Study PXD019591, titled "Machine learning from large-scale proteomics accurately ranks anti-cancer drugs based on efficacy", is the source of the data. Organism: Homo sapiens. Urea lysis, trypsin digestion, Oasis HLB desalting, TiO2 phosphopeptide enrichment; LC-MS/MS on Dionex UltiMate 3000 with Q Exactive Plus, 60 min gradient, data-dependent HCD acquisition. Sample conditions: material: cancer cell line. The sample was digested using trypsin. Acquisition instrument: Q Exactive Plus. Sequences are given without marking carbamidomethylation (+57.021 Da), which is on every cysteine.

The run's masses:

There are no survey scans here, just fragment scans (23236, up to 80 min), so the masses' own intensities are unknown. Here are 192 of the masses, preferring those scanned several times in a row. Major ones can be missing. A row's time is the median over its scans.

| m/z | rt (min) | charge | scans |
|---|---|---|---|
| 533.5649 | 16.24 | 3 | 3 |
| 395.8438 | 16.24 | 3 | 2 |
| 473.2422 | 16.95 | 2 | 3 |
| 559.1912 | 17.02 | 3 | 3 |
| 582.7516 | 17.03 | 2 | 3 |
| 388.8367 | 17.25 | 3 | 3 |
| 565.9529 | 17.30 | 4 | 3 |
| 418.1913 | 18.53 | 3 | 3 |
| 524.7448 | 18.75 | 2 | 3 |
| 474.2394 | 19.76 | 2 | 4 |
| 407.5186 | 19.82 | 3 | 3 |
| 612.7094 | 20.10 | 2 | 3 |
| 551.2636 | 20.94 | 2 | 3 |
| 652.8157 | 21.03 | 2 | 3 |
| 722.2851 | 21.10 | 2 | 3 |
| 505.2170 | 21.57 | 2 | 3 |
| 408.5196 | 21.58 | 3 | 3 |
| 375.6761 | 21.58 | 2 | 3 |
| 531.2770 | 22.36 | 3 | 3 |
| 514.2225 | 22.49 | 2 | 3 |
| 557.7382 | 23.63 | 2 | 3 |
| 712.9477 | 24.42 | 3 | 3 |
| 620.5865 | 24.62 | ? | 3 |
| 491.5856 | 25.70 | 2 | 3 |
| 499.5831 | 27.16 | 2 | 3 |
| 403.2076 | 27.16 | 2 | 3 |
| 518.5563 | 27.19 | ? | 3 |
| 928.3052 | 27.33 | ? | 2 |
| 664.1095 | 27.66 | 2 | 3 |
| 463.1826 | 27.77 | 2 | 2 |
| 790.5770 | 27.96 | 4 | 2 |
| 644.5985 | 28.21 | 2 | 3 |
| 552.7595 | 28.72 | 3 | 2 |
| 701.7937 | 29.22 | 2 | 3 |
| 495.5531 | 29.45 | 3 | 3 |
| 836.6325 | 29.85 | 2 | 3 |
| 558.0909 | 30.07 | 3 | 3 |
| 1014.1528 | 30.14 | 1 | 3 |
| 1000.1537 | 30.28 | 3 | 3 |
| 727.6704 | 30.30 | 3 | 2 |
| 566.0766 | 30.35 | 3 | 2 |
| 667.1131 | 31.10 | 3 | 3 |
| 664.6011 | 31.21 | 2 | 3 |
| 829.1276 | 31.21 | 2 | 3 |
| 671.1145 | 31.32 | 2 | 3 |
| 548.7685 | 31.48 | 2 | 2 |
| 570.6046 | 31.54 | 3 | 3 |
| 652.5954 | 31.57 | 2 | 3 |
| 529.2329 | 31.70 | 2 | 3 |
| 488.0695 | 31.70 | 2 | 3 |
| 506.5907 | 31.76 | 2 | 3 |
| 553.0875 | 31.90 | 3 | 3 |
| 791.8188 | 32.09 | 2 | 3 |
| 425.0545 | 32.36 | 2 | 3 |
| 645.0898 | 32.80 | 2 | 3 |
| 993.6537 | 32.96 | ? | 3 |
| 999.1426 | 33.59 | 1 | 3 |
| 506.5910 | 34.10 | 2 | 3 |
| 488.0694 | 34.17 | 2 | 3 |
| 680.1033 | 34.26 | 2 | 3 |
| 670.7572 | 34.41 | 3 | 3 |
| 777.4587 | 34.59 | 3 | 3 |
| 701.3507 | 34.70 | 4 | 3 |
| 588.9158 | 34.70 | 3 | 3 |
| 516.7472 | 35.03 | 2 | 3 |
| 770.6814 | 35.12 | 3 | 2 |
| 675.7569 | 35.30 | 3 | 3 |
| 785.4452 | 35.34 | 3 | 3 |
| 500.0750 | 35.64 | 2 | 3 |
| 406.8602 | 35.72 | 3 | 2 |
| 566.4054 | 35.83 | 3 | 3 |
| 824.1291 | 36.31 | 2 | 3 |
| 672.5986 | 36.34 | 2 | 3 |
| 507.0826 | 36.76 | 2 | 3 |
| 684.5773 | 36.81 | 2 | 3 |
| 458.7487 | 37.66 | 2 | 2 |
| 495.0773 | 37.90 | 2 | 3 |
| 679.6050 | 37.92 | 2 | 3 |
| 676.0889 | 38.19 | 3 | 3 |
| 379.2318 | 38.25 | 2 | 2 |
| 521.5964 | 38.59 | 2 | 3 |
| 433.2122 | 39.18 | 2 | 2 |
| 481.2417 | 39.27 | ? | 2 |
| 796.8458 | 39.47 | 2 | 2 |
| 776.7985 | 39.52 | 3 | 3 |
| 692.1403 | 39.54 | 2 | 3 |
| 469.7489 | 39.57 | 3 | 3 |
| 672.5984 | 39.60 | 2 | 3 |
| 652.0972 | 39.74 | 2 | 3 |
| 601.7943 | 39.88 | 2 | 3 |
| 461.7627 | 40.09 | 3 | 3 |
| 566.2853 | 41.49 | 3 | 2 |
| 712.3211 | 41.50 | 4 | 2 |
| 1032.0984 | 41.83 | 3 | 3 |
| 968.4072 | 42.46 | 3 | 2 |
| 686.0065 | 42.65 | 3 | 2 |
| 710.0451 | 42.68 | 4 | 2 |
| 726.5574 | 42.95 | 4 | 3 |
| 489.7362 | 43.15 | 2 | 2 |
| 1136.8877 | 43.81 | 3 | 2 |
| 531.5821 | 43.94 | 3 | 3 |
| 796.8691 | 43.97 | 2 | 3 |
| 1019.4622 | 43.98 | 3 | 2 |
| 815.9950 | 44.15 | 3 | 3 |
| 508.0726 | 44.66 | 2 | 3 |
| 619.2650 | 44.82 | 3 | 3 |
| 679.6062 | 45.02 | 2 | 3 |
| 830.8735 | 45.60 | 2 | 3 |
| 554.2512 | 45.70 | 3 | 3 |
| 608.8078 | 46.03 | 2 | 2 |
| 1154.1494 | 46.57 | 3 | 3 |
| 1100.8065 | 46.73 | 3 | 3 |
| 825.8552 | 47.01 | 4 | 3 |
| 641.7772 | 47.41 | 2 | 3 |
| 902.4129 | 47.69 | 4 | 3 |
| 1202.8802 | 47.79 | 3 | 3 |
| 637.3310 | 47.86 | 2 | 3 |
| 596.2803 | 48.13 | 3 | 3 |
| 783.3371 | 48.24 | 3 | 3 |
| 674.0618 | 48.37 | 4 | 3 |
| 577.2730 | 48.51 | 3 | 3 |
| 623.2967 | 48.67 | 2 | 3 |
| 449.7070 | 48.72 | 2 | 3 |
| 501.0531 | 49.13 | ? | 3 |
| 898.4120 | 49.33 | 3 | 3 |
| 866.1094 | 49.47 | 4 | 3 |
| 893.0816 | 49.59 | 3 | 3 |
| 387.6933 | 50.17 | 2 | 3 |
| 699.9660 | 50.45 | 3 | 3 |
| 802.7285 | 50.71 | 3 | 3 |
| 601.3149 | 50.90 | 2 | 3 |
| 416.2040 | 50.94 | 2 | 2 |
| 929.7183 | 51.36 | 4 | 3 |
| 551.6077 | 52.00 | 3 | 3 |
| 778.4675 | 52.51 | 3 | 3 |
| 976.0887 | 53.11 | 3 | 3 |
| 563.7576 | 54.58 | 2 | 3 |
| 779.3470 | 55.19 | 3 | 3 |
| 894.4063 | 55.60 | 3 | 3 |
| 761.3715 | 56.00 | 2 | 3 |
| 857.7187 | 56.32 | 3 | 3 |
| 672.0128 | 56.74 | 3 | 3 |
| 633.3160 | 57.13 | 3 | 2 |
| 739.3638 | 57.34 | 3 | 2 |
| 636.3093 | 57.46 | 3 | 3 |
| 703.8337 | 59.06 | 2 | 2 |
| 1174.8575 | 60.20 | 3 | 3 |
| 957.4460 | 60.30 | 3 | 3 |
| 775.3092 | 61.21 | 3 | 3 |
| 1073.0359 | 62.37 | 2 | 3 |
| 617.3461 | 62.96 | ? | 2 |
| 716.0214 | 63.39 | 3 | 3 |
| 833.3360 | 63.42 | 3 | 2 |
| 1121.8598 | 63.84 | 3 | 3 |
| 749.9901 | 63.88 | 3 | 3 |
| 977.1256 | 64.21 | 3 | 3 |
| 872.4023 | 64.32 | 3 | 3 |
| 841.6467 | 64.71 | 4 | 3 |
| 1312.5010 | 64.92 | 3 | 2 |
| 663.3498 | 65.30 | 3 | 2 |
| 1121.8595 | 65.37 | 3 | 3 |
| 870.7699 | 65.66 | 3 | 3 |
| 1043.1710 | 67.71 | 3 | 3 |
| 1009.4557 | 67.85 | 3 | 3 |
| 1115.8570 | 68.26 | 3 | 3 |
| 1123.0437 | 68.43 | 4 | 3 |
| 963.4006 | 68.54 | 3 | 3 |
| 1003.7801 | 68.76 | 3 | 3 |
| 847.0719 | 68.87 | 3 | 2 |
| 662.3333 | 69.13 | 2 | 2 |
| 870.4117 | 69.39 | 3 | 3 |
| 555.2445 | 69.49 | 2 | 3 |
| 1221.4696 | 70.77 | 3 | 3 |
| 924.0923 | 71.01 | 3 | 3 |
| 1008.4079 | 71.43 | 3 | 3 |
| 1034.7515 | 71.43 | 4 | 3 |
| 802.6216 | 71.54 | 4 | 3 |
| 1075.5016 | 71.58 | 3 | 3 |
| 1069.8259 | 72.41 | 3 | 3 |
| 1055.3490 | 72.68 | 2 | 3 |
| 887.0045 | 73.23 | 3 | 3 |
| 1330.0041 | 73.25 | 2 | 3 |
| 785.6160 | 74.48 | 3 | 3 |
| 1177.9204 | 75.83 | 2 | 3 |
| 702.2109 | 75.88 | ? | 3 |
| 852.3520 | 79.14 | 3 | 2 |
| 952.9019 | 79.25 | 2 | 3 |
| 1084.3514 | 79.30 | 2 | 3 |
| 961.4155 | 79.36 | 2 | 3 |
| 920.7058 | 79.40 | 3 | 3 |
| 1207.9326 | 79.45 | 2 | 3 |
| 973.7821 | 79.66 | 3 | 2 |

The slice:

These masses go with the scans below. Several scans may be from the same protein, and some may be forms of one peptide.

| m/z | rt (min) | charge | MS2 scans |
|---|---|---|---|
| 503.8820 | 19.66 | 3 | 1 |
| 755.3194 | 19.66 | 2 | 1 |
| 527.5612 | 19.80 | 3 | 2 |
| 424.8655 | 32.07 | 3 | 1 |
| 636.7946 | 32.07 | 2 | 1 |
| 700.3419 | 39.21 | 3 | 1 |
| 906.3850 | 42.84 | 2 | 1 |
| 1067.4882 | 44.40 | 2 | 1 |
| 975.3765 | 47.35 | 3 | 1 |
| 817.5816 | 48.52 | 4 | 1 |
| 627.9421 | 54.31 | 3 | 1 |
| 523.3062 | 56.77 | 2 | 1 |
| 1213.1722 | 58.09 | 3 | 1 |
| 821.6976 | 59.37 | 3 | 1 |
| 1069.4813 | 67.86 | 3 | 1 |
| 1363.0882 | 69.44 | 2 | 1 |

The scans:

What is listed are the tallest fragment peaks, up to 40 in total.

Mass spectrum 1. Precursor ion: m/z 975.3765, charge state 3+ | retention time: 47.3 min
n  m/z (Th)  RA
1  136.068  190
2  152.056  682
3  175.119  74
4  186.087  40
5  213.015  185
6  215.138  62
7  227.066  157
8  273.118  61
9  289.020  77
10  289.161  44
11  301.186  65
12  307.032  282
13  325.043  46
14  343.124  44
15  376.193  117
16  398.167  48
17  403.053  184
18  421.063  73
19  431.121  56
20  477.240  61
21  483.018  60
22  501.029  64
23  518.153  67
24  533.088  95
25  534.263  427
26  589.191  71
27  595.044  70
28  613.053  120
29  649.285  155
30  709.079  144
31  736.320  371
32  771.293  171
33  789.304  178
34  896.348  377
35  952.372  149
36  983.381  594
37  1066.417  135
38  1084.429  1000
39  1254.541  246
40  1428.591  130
Call: ASDS(+79.97)MDSLYSGQSSSSGITSCSDGTSNR, probability 0.40; AS(+79.97)DSMDSLYSGQSSSSGITSCSDGTSNR, probability 0.35; ASDSMDS(+79.97)LYSGQSSSSGITSCSDGTSNR, probability 0.15
The peaks do not settle the modification site.
Protein: SAM domain-containing protein SAMSN-1 (SAMSN1, Q9NSI8)
Ion assignments for the first candidate:
- 175.119: y1
- 186.087: GQ internal
- 215.138: IT internal
- 273.118: SGQ internal
- 289.161: y2
- 343.124: b4-H3PO4
- 376.193: y3
- 477.240: y4
- 534.263: y5
- 589.191: b6-H3PO4
- 649.285: y6
- 736.320: y7
- 789.304: b8-H3PO4
- 896.348: y8
- 952.372: b9-H3PO4
- 983.381: y9
- 1066.417: y10-H2O
- 1084.429: y10
- 1254.541: y12
- 1428.591: y14

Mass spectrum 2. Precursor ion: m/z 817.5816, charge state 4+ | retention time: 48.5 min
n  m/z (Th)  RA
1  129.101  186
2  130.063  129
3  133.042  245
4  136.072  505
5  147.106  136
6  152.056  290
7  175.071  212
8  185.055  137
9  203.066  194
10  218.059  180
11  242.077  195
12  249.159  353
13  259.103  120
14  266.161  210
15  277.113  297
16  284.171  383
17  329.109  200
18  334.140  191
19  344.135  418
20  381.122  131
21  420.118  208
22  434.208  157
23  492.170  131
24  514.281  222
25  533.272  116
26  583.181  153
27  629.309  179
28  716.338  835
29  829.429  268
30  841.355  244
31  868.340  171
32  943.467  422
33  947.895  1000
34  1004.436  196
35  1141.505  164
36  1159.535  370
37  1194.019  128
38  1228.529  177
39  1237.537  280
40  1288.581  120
Call: DSGCYISSGNS(+79.97)DNGKEDLESENLSDMVHK, probability 0.50; DSGCYISS(+79.97)GNSDNGKEDLESENLSDMVHK, probability 0.35; DSGCYIS(+79.97)SGNSDNGKEDLESENLSDMVHK, probability 0.05
The peaks do not settle the modification site.
Protein: SAM domain-containing protein SAMSN-1 (SAMSN1, Q9NSI8)
Ion assignments for the first candidate:
- 129.101: y1-H2O
- 133.042: imm. C(cam)
- 175.071: a2
- 185.055: b2-H2O
- 203.066: b2
- 218.059: GC internal
- 242.077: b3-H2O
- 259.103: SGN internal
- 266.161: y2-H2O
- 284.171: y2
- 381.122: GCY internal
- 420.118: b4
- 514.281: y4
- 583.181: b5
- 629.309: y5
- 716.338: y6
- 829.429: y7
- 943.467: y8
- 1159.535: y10
- 1194.019: y22-H3PO4(2+)
- 1237.537: y23-H3PO4(2+)
- 1288.581: y11

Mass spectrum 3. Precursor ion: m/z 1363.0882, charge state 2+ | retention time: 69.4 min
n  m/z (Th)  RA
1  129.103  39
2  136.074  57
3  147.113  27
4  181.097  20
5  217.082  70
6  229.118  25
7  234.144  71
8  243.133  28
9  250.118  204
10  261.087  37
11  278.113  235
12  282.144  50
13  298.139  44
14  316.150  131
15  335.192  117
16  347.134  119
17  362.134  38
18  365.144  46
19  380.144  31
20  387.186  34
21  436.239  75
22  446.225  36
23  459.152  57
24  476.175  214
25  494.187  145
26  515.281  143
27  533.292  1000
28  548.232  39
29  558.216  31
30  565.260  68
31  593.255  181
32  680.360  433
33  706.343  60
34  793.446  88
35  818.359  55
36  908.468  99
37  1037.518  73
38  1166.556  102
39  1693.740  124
Call: NYSEVIEVDES(+79.97)DVEEDIFPTTSK, probability 0.99
Protein: Double-strand break repair protein MRE11 (MRE11, P49959)
Ion assignments:
- 129.103: y1-H2O
- 136.074: imm. Y
- 147.113: y1
- 217.082: SE internal
- 229.118: EV internal
- 234.144: y2
- 243.133: IE internal
- 250.118: a2
- 261.087: b2-NH3
- 278.113: b2
- 298.139: SEV-H2O internal
- 316.150: SEV internal
- 335.192: y3
- 347.134: b3-H2O
- 362.134: YSE-H2O internal
- 365.144: b3
- 380.144: YSE internal
- 387.186: PTTS internal
- 436.239: y4
- 476.175: b4-H2O
- 494.187: b4
- 515.281: y5-H2O
- 533.292: y5
- 565.260: a5
- 593.255: b5
- 680.360: y6
- 706.343: b6
- 793.446: y7
- 818.359: b7-NH3
- 908.468: y8
- 1037.518: y9
- 1166.556: y10
- 1693.740: y15-H3PO4

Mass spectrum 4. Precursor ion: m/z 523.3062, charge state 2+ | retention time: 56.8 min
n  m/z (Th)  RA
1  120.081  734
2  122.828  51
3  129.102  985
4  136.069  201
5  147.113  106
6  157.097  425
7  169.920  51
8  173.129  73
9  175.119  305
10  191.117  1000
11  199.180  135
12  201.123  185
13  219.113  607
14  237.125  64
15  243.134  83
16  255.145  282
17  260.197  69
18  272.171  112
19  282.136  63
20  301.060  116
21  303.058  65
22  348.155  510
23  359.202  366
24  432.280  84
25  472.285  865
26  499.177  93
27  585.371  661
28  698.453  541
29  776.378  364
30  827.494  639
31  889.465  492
Call: AFELILSPR, probability 0.99
Protein: Stathmin (STMN1, P16949)
Ion assignments:
- 120.081: imm. F
- 173.129: LS-CO internal
- 175.119: y1
- 191.117: a2
- 201.123: LS internal
- 219.113: b2
- 243.134: EL internal
- 255.145: y2-NH3
- 272.171: y2
- 348.155: b3
- 359.202: y3
- 472.285: y4
- 585.371: y5
- 698.453: y6
- 827.494: y7

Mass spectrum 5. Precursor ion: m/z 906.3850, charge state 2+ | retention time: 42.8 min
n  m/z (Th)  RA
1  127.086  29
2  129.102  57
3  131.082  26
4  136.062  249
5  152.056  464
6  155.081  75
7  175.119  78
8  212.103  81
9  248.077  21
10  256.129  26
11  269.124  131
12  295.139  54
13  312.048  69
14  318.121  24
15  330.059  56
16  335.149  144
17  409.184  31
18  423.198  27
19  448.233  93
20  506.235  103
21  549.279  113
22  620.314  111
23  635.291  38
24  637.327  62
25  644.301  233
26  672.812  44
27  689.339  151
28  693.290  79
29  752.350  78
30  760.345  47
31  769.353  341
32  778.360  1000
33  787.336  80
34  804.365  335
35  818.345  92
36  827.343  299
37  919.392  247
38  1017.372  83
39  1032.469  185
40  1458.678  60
Call: SAPGGGPGTLDDS(+79.97)ATICR, probability 0.99
Protein: Transcription intermediary factor 1-beta (TRIM28, Q13263)
Ion assignments:
- 127.086: PG-CO internal
- 131.082: a2
- 155.081: PG internal
- 175.119: y1
- 212.103: PGG internal
- 256.129: b3
- 269.124: PGGG internal
- 295.139: b4-H2O
- 318.121: y2-NH3
- 335.149: y2
- 409.184: b6-H2O
- 423.198: PGGGPG internal
- 448.233: y3
- 506.235: b7-H2O
- 549.279: y4
- 620.314: y5
- 644.301: y12-H3PO4(2+)
- 672.812: y13-H3PO4(2+)
- 689.339: y6-H3PO4
- 693.290: y12(2+)
- 778.360: y16-H3PO4(2+)
- 804.365: y7-H3PO4
- 818.345: y16-H2O(2+)
- 827.343: y16(2+)
- 919.392: y8-H3PO4
- 1017.372: y8
- 1032.469: y9-H3PO4

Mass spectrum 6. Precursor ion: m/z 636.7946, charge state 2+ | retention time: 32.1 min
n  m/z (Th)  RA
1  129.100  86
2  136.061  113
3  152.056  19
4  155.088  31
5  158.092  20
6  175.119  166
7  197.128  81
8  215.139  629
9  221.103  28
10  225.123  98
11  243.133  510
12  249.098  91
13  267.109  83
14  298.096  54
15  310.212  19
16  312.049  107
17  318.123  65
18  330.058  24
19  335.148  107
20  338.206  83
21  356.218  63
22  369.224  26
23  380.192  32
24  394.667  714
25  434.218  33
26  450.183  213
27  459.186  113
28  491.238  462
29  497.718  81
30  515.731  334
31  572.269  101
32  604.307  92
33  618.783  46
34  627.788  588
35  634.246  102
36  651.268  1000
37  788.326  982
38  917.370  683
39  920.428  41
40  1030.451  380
Call: ELLEHCGVCR, probability 0.99
Protein: Transcription intermediary factor 1-beta (TRIM28, Q13263)
Ion assignments:
- 158.092: y1-NH3
- 175.119: y1
- 215.139: a2
- 225.123: b2-H2O
- 243.133: b2
- 249.098: EH-H2O internal
- 267.109: EH internal
- 298.096: HC internal
- 318.123: y2-NH3
- 335.148: y2
- 338.206: b3-H2O
- 356.218: b3
- 380.192: LEH internal
- 394.667: y6(2+)
- 434.218: y3
- 450.183: y7-H2O(2+)
- 459.186: y7(2+)
- 491.238: y4
- 515.731: y8(2+)
- 572.269: y9(2+)
- 604.307: b5-H2O
- 627.788: precursor-H2O(2+)
- 634.246: y5-NH3
- 651.268: y5
- 788.326: y6
- 917.370: y7
- 920.428: b8-H2O
- 1030.451: y8

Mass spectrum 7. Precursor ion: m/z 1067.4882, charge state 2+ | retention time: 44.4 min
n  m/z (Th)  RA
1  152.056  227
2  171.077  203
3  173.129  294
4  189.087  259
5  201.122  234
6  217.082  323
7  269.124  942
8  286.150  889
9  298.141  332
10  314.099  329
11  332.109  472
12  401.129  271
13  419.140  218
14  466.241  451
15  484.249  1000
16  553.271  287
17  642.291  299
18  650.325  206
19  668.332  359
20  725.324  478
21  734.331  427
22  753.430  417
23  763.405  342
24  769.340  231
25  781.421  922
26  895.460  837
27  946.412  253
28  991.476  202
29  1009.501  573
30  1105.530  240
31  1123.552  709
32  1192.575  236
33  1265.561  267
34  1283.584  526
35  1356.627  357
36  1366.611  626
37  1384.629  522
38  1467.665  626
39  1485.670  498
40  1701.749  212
Call: ERPTPSLNNNCTTSEDSLV, probability 0.99
Protein: Bifunctional glutamate/proline--tRNA ligase (EPRS1, P07814)
Ion assignments:
- 171.077: TS-H2O internal
- 173.129: SL-CO internal
- 189.087: TS internal
- 201.122: SL internal
- 217.082: SE internal
- 269.124: b2-NH3
- 286.150: b2
- 314.099: SED-H2O internal
- 332.109: SED internal
- 419.140: SEDS internal
- 466.241: b4-H2O
- 484.249: b4
- 553.271: b10-H2O(2+)
- 642.291: b11(2+)
- 650.325: b6-H2O
- 668.332: b6
- 734.331: b13-H2O(2+)
- 763.405: b7-H2O
- 781.421: b7
- 895.460: b8
- 1009.501: b9
- 1105.530: b10-H2O
- 1123.552: b10
- 1265.561: b11-H2O
- 1283.584: b11
- 1356.627: a12
- 1366.611: b12-H2O
- 1384.629: b12
- 1467.665: b13-H2O
- 1485.670: b13
- 1701.749: b15

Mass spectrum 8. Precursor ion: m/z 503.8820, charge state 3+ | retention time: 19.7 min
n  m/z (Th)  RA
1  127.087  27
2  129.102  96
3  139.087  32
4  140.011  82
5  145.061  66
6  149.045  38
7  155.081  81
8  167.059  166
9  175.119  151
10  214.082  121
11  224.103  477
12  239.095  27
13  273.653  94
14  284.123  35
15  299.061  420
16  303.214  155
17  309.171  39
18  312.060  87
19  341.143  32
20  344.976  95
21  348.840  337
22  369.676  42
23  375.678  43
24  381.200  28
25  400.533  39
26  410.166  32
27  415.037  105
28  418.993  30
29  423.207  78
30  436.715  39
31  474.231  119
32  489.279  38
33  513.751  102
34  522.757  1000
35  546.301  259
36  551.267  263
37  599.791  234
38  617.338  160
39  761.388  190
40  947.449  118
Call: SGS(+79.97)PGPGEGSAGGEKR, probability 0.95
Protein: Transcription intermediary factor 1-beta (TRIM28, Q13263)
Ion assignments:
- 127.087: PG-CO internal
- 145.061: b2
- 155.081: PG internal
- 175.119: y1
- 214.082: b3-H3PO4
- 273.653: y5(2+)
- 284.123: PGE internal
- 303.214: y2
- 309.171: y6(2+)
- 312.060: b3
- 341.143: GPGE internal
- 381.200: y8(2+)
- 436.715: y9-H2O(2+)
- 474.231: y10(2+)
- 489.279: y4
- 513.751: y11-H2O(2+)
- 522.757: y11(2+)
- 546.301: y5
- 551.267: y12(2+)
- 599.791: y13(2+)
- 617.338: y6
- 761.388: y8
- 947.449: y10

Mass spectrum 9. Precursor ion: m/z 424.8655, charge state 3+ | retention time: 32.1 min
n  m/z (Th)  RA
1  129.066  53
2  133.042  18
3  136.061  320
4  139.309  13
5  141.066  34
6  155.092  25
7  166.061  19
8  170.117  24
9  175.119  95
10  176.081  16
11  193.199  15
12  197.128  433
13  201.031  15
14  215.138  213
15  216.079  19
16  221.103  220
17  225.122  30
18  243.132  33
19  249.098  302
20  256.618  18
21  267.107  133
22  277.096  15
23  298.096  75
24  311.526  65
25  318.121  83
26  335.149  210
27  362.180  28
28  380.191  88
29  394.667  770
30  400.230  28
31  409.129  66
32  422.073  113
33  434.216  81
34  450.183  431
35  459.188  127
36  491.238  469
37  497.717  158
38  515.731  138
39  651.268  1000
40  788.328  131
The same neutral mass as scan 6, in a different charge state and at about the same time. The peaks in common include that scan's y2, y3, y4, y5, y6, y6(2+), y7(2+) and y8(2+).
Call: ELLEHCGVCR, probability 0.99
Protein: Transcription intermediary factor 1-beta (TRIM28, Q13263)
Ion assignments:
- 133.042: imm. C(cam)
- 175.119: y1
- 215.138: a2
- 225.122: b2-H2O
- 243.132: b2
- 249.098: EH-H2O internal
- 267.107: EH internal
- 298.096: HC internal
- 318.121: y2-NH3
- 335.149: y2
- 362.180: LEH-H2O internal
- 380.191: LEH internal
- 394.667: y6(2+)
- 434.216: y3
- 450.183: y7-H2O(2+)
- 459.188: y7(2+)
- 491.238: y4
- 515.731: y8(2+)
- 651.268: y5
- 788.328: y6

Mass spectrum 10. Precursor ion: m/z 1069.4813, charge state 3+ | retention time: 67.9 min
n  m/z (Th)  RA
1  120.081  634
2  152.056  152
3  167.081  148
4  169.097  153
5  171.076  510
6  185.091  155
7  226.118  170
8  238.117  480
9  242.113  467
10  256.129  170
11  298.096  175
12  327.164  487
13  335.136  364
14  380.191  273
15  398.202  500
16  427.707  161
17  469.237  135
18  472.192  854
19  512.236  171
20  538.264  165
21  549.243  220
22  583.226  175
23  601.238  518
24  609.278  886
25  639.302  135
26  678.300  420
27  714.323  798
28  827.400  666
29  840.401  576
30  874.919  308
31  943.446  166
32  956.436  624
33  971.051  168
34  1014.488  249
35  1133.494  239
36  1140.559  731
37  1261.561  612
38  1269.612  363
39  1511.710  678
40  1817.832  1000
Call: S(+79.97)TAPSAAASASASAAASSPAGGGAEALELLEHCGV, probability 0.45; ST(+79.97)APSAAASASASAAASSPAGGGAEALELLEHCGV, probability 0.20; STAPSAAASASASAAASS(+79.97)PAGGGAEALELLEHCGV, probability 0.10; STAPS(+79.97)AAASASASAAASSPAGGGAEALELLEHCGV, probability 0.05; anything else, probability 0.20
The peaks do not settle the modification site.
Protein: Transcription intermediary factor 1-beta (TRIM28, Q13263), if the peptide is right
Ion assignments for the first candidate:
- 167.081: PS-H2O internal
- 169.097: AP internal
- 171.076: b2-H3PO4
- 185.091: PS internal
- 226.118: PAG internal
- 238.117: APS-H2O internal
- 242.113: b3-H3PO4
- 256.129: APS internal
- 298.096: HC internal
- 327.164: APSA internal
- 335.136: y3
- 380.191: LEH internal
- 398.202: PSAAA internal
- 472.192: y4
- 583.226: y5-H2O
- 601.238: y5
- 639.302: b8-H3PO4
- 714.323: y6
- 827.400: y7
- 840.401: y17(2+)
- 874.919: y18-H2O(2+)
- 956.436: y8
- 1140.559: y10
- 1269.612: y11
- 1511.710: y15

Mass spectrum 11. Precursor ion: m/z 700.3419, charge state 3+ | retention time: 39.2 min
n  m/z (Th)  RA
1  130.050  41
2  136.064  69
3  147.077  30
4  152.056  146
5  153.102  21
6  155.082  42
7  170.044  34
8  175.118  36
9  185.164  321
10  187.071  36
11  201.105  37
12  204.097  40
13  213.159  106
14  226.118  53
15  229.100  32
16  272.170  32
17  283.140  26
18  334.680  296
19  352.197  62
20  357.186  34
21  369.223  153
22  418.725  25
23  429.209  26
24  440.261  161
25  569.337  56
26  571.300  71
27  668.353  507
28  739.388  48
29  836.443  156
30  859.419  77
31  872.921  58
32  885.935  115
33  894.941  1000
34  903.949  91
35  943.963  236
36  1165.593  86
Call: IVAERPGTNS(+79.97)TGPAPMAPPR, probability 0.55; IVAERPGTNST(+79.97)GPAPMAPPR, probability 0.25; IVAERPGT(+79.97)NSTGPAPMAPPR, probability 0.20
The peaks do not settle the modification site.
Protein: Transcription intermediary factor 1-beta (TRIM28, Q13263)
Ion assignments for the first candidate:
- 155.082: PG internal
- 175.118: y1
- 185.164: a2
- 201.105: PM-CO internal
- 213.159: b2
- 226.118: GPA internal
- 229.100: PM internal
- 272.170: y2
- 334.680: y6(2+)
- 352.197: y3-NH3
- 357.186: AER internal
- 369.223: y3
- 418.725: y8(2+)
- 440.261: y4
- 569.337: b5
- 571.300: y5
- 668.353: y6
- 739.388: y7
- 836.443: y8
- 859.419: y17-H3PO4(2+)
- 894.941: y18-H3PO4(2+)
- 1165.593: b12-H3PO4

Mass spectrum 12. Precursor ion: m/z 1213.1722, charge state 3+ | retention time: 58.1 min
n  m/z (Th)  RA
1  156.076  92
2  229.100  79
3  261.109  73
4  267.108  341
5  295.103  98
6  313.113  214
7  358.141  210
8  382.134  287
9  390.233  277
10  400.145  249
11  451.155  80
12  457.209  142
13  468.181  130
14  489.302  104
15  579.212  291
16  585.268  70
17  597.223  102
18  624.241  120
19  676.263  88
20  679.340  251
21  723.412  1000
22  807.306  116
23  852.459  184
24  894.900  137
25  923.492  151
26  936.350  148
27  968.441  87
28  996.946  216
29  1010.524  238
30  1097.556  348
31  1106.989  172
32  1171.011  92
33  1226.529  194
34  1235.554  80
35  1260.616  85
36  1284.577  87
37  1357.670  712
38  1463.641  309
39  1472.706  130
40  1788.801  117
Call: QGSGSS(+79.97)QPMEVQEGYGFGSGDDPYSSAEPHVSGVK, probability 0.75; QGSGS(+79.97)SQPMEVQEGYGFGSGDDPYSSAEPHVSGVK, probability 0.10; anything else, probability 0.15
The peaks do not settle the modification site.
Protein: Transcription intermediary factor 1-beta (TRIM28, Q13263)
Ion assignments for the first candidate:
- 229.100: PM internal
- 313.113: b4-NH3
- 358.141: PME internal
- 390.233: y4
- 400.145: b5-NH3
- 457.209: PMEV internal
- 489.302: y5
- 585.268: PMEVQ internal
- 679.340: y13(2+)
- 723.412: y7
- 852.459: y8
- 894.900: y18(2+)
- 923.492: y9
- 968.441: y19(2+)
- 996.946: y20(2+)
- 1010.524: y10
- 1097.556: y11
- 1106.989: y22(2+)
- 1226.529: y24-H2O(2+)
- 1260.616: y12
- 1357.670: y13
- 1463.641: y28(2+)
- 1472.706: y14
- 1788.801: y18

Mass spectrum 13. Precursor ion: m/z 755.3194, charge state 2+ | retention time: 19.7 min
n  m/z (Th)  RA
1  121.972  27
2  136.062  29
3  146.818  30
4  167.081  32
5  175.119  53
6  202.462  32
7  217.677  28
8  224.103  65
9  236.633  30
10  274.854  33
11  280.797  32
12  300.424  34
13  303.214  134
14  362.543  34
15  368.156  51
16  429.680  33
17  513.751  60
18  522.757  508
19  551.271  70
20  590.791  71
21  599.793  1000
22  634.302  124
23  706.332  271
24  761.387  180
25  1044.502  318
The same neutral mass as scan 8, in a different charge state and at about the same time. Shared peaks include that scan's y1, y2, y8, y11(2+), y12(2+) and y13(2+).
Call: SGS(+79.97)PGPGEGSAGGEKR, probability 0.90
Protein: Transcription intermediary factor 1-beta (TRIM28, Q13263)
Ion assignments:
- 175.119: y1
- 303.214: y2
- 368.156: b5-H3PO4
- 513.751: y11-H2O(2+)
- 522.757: y11(2+)
- 551.271: y12(2+)
- 590.791: y13-H2O(2+)
- 599.793: y13(2+)
- 634.302: y14-H3PO4(2+)
- 706.332: precursor-H3PO4(2+)
- 761.387: y8
- 1044.502: y11

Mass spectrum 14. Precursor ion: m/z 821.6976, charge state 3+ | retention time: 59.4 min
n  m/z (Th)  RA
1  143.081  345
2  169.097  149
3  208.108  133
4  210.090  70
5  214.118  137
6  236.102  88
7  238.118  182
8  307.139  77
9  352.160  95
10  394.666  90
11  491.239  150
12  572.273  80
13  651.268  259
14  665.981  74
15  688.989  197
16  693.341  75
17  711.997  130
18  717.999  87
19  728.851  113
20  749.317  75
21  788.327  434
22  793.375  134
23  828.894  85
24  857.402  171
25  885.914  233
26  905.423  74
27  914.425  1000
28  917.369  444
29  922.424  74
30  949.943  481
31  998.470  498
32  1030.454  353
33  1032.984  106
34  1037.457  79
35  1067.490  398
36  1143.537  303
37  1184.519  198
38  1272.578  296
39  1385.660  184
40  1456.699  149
Relative to scan 9, the neutral mass is about 1190.50 Da heavier. The peaks in common include scan 9's y4, y5, y6 and y6(2+).
Call: AAASS(+79.97)PAGGGAEALELLEHCGVCR, probability 0.95
Protein: Transcription intermediary factor 1-beta (TRIM28, Q13263)
Ion assignments:
- 143.081: b2
- 169.097: PA internal
- 214.118: b3
- 394.666: y6(2+)
- 491.239: y4
- 572.273: y9(2+)
- 651.268: y5
- 693.341: y11(2+)
- 728.851: y12(2+)
- 788.327: y6
- 793.375: y13(2+)
- 828.894: y14(2+)
- 857.402: y15(2+)
- 885.914: y16(2+)
- 905.423: y17-H2O(2+)
- 914.425: y17(2+)
- 917.369: y7
- 949.943: y18(2+)
- 998.470: y19(2+)
- 1030.454: y8
- 1032.984: y20-H3PO4(2+)
- 1143.537: y9
- 1272.578: y10
- 1385.660: y11
- 1456.699: y12

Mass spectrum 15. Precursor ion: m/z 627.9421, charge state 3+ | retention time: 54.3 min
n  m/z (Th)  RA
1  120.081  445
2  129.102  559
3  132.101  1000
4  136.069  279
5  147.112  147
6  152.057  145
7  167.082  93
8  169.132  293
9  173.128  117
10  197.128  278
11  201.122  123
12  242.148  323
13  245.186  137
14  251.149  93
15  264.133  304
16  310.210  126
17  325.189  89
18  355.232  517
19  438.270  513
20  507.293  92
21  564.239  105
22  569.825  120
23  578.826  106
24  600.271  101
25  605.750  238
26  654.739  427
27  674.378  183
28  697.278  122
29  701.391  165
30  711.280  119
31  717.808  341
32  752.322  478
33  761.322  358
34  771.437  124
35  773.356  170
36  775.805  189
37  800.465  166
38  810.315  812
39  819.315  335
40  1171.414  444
Call: KTSDANET(+79.97)EDHLESLI, probability 0.50; KTS(+79.97)DANETEDHLESLI, probability 0.25; KT(+79.97)SDANETEDHLESLI, probability 0.10
The peaks do not settle the modification site.
Protein: Nuclear cap-binding protein subunit 1 (NCBP1, Q09161)
Ion assignments for the first candidate:
- 132.101: y1
- 245.186: y2
- 605.750: b11-H3PO4(2+)
- 654.739: b11(2+)
- 711.280: b12(2+)
- 775.805: b13(2+)
- 810.315: b14-H2O(2+)
- 819.315: b14(2+)
- 1171.414: b10

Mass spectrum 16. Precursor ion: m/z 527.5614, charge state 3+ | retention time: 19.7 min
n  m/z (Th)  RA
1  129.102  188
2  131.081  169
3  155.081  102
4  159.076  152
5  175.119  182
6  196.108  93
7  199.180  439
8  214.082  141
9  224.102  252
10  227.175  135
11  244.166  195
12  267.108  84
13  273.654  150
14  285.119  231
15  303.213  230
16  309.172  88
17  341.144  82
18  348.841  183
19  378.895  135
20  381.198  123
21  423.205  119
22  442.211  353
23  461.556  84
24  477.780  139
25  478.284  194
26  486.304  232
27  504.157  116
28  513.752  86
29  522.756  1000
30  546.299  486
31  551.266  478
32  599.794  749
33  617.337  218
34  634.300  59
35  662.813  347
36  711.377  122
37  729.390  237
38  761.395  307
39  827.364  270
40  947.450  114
Compared with scan 13, this peptide measures about 71.04 Da heavier. Shared peaks include that scan's y1, y2, y8, y11(2+), y12(2+) and y13(2+).
Call: ASGS(+79.97)PGPGEGSAGGEKR, probability 0.99
Protein: Transcription intermediary factor 1-beta (TRIM28, Q13263)
Ion assignments:
- 131.081: a2
- 155.081: PG internal
- 159.076: b2
- 175.119: y1
- 273.654: y5(2+)
- 285.119: b4-H3PO4
- 303.213: y2
- 309.172: y6(2+)
- 341.144: GPGE internal
- 381.198: y8(2+)
- 513.752: y11-H2O(2+)
- 522.756: y11(2+)
- 546.299: y5
- 551.266: y12(2+)
- 599.794: y13(2+)
- 617.337: y6
- 634.300: y14-H3PO4(2+)
- 662.813: y15-H3PO4(2+)
- 761.395: y8
- 947.450: y10

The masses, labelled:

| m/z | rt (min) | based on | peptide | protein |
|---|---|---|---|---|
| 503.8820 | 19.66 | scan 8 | SGS(+79.97)PGPGEGSAGGEKR | TRIM28 |
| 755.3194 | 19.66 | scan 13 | SGS(+79.97)PGPGEGSAGGEKR | TRIM28 |
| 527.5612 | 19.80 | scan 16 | ASGS(+79.97)PGPGEGSAGGEKR | TRIM28 |
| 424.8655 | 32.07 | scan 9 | ELLEHCGVCR | TRIM28 |
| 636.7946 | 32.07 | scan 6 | ELLEHCGVCR | TRIM28 |
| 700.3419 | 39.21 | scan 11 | IVAERPGTNS(+79.97)TGPAPMAPPR (site uncertain) | TRIM28 |
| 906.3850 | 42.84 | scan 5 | SAPGGGPGTLDDS(+79.97)ATICR | TRIM28 |
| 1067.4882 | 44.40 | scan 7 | ERPTPSLNNNCTTSEDSLV | EPRS1 |
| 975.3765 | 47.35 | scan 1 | ASDS(+79.97)MDSLYSGQSSSSGITSCSDGTSNR (site uncertain) | SAMSN1 |
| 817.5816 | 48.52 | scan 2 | DSGCYISSGNS(+79.97)DNGKEDLESENLSDMVHK (site uncertain) | SAMSN1 |
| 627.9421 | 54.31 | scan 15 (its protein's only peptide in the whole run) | KTSDANET(+79.97)EDHLESLI (site uncertain) | NCBP1 (rests on one peptide) |
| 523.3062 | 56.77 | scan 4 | AFELILSPR | STMN1 |
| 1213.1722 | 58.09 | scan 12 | QGSGSS(+79.97)QPMEVQEGYGFGSGDDPYSSAEPHVSGVK (site uncertain) | TRIM28 |
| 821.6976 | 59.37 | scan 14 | AAASS(+79.97)PAGGGAEALELLEHCGVCR | TRIM28 |
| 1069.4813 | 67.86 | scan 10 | S(+79.97)TAPSAAASASASAAASSPAGGGAEALELLEHCGV (only a guess) | TRIM28, if the peptide is right |
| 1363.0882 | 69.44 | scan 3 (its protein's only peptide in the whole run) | NYSEVIEVDES(+79.97)DVEEDIFPTTSK | MRE11 (rests on one peptide) |

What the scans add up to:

- Scans 1 and 2: 2 peptides of SAM domain-containing protein SAMSN-1 (SAMSN1, Q9NSI8). These scans cover residues 122-149 and 337-365 of its 373 residues.
- Scans 5, 6, 8, 9, 11, 12, 13, 14 and 16: 7 peptides of Transcription intermediary factor 1-beta (TRIM28, Q13263). These scans cover residues 16-32, 46-69, 408-427, 435-469 and 612-629 of its 835 residues. Scan 10 may belong here too.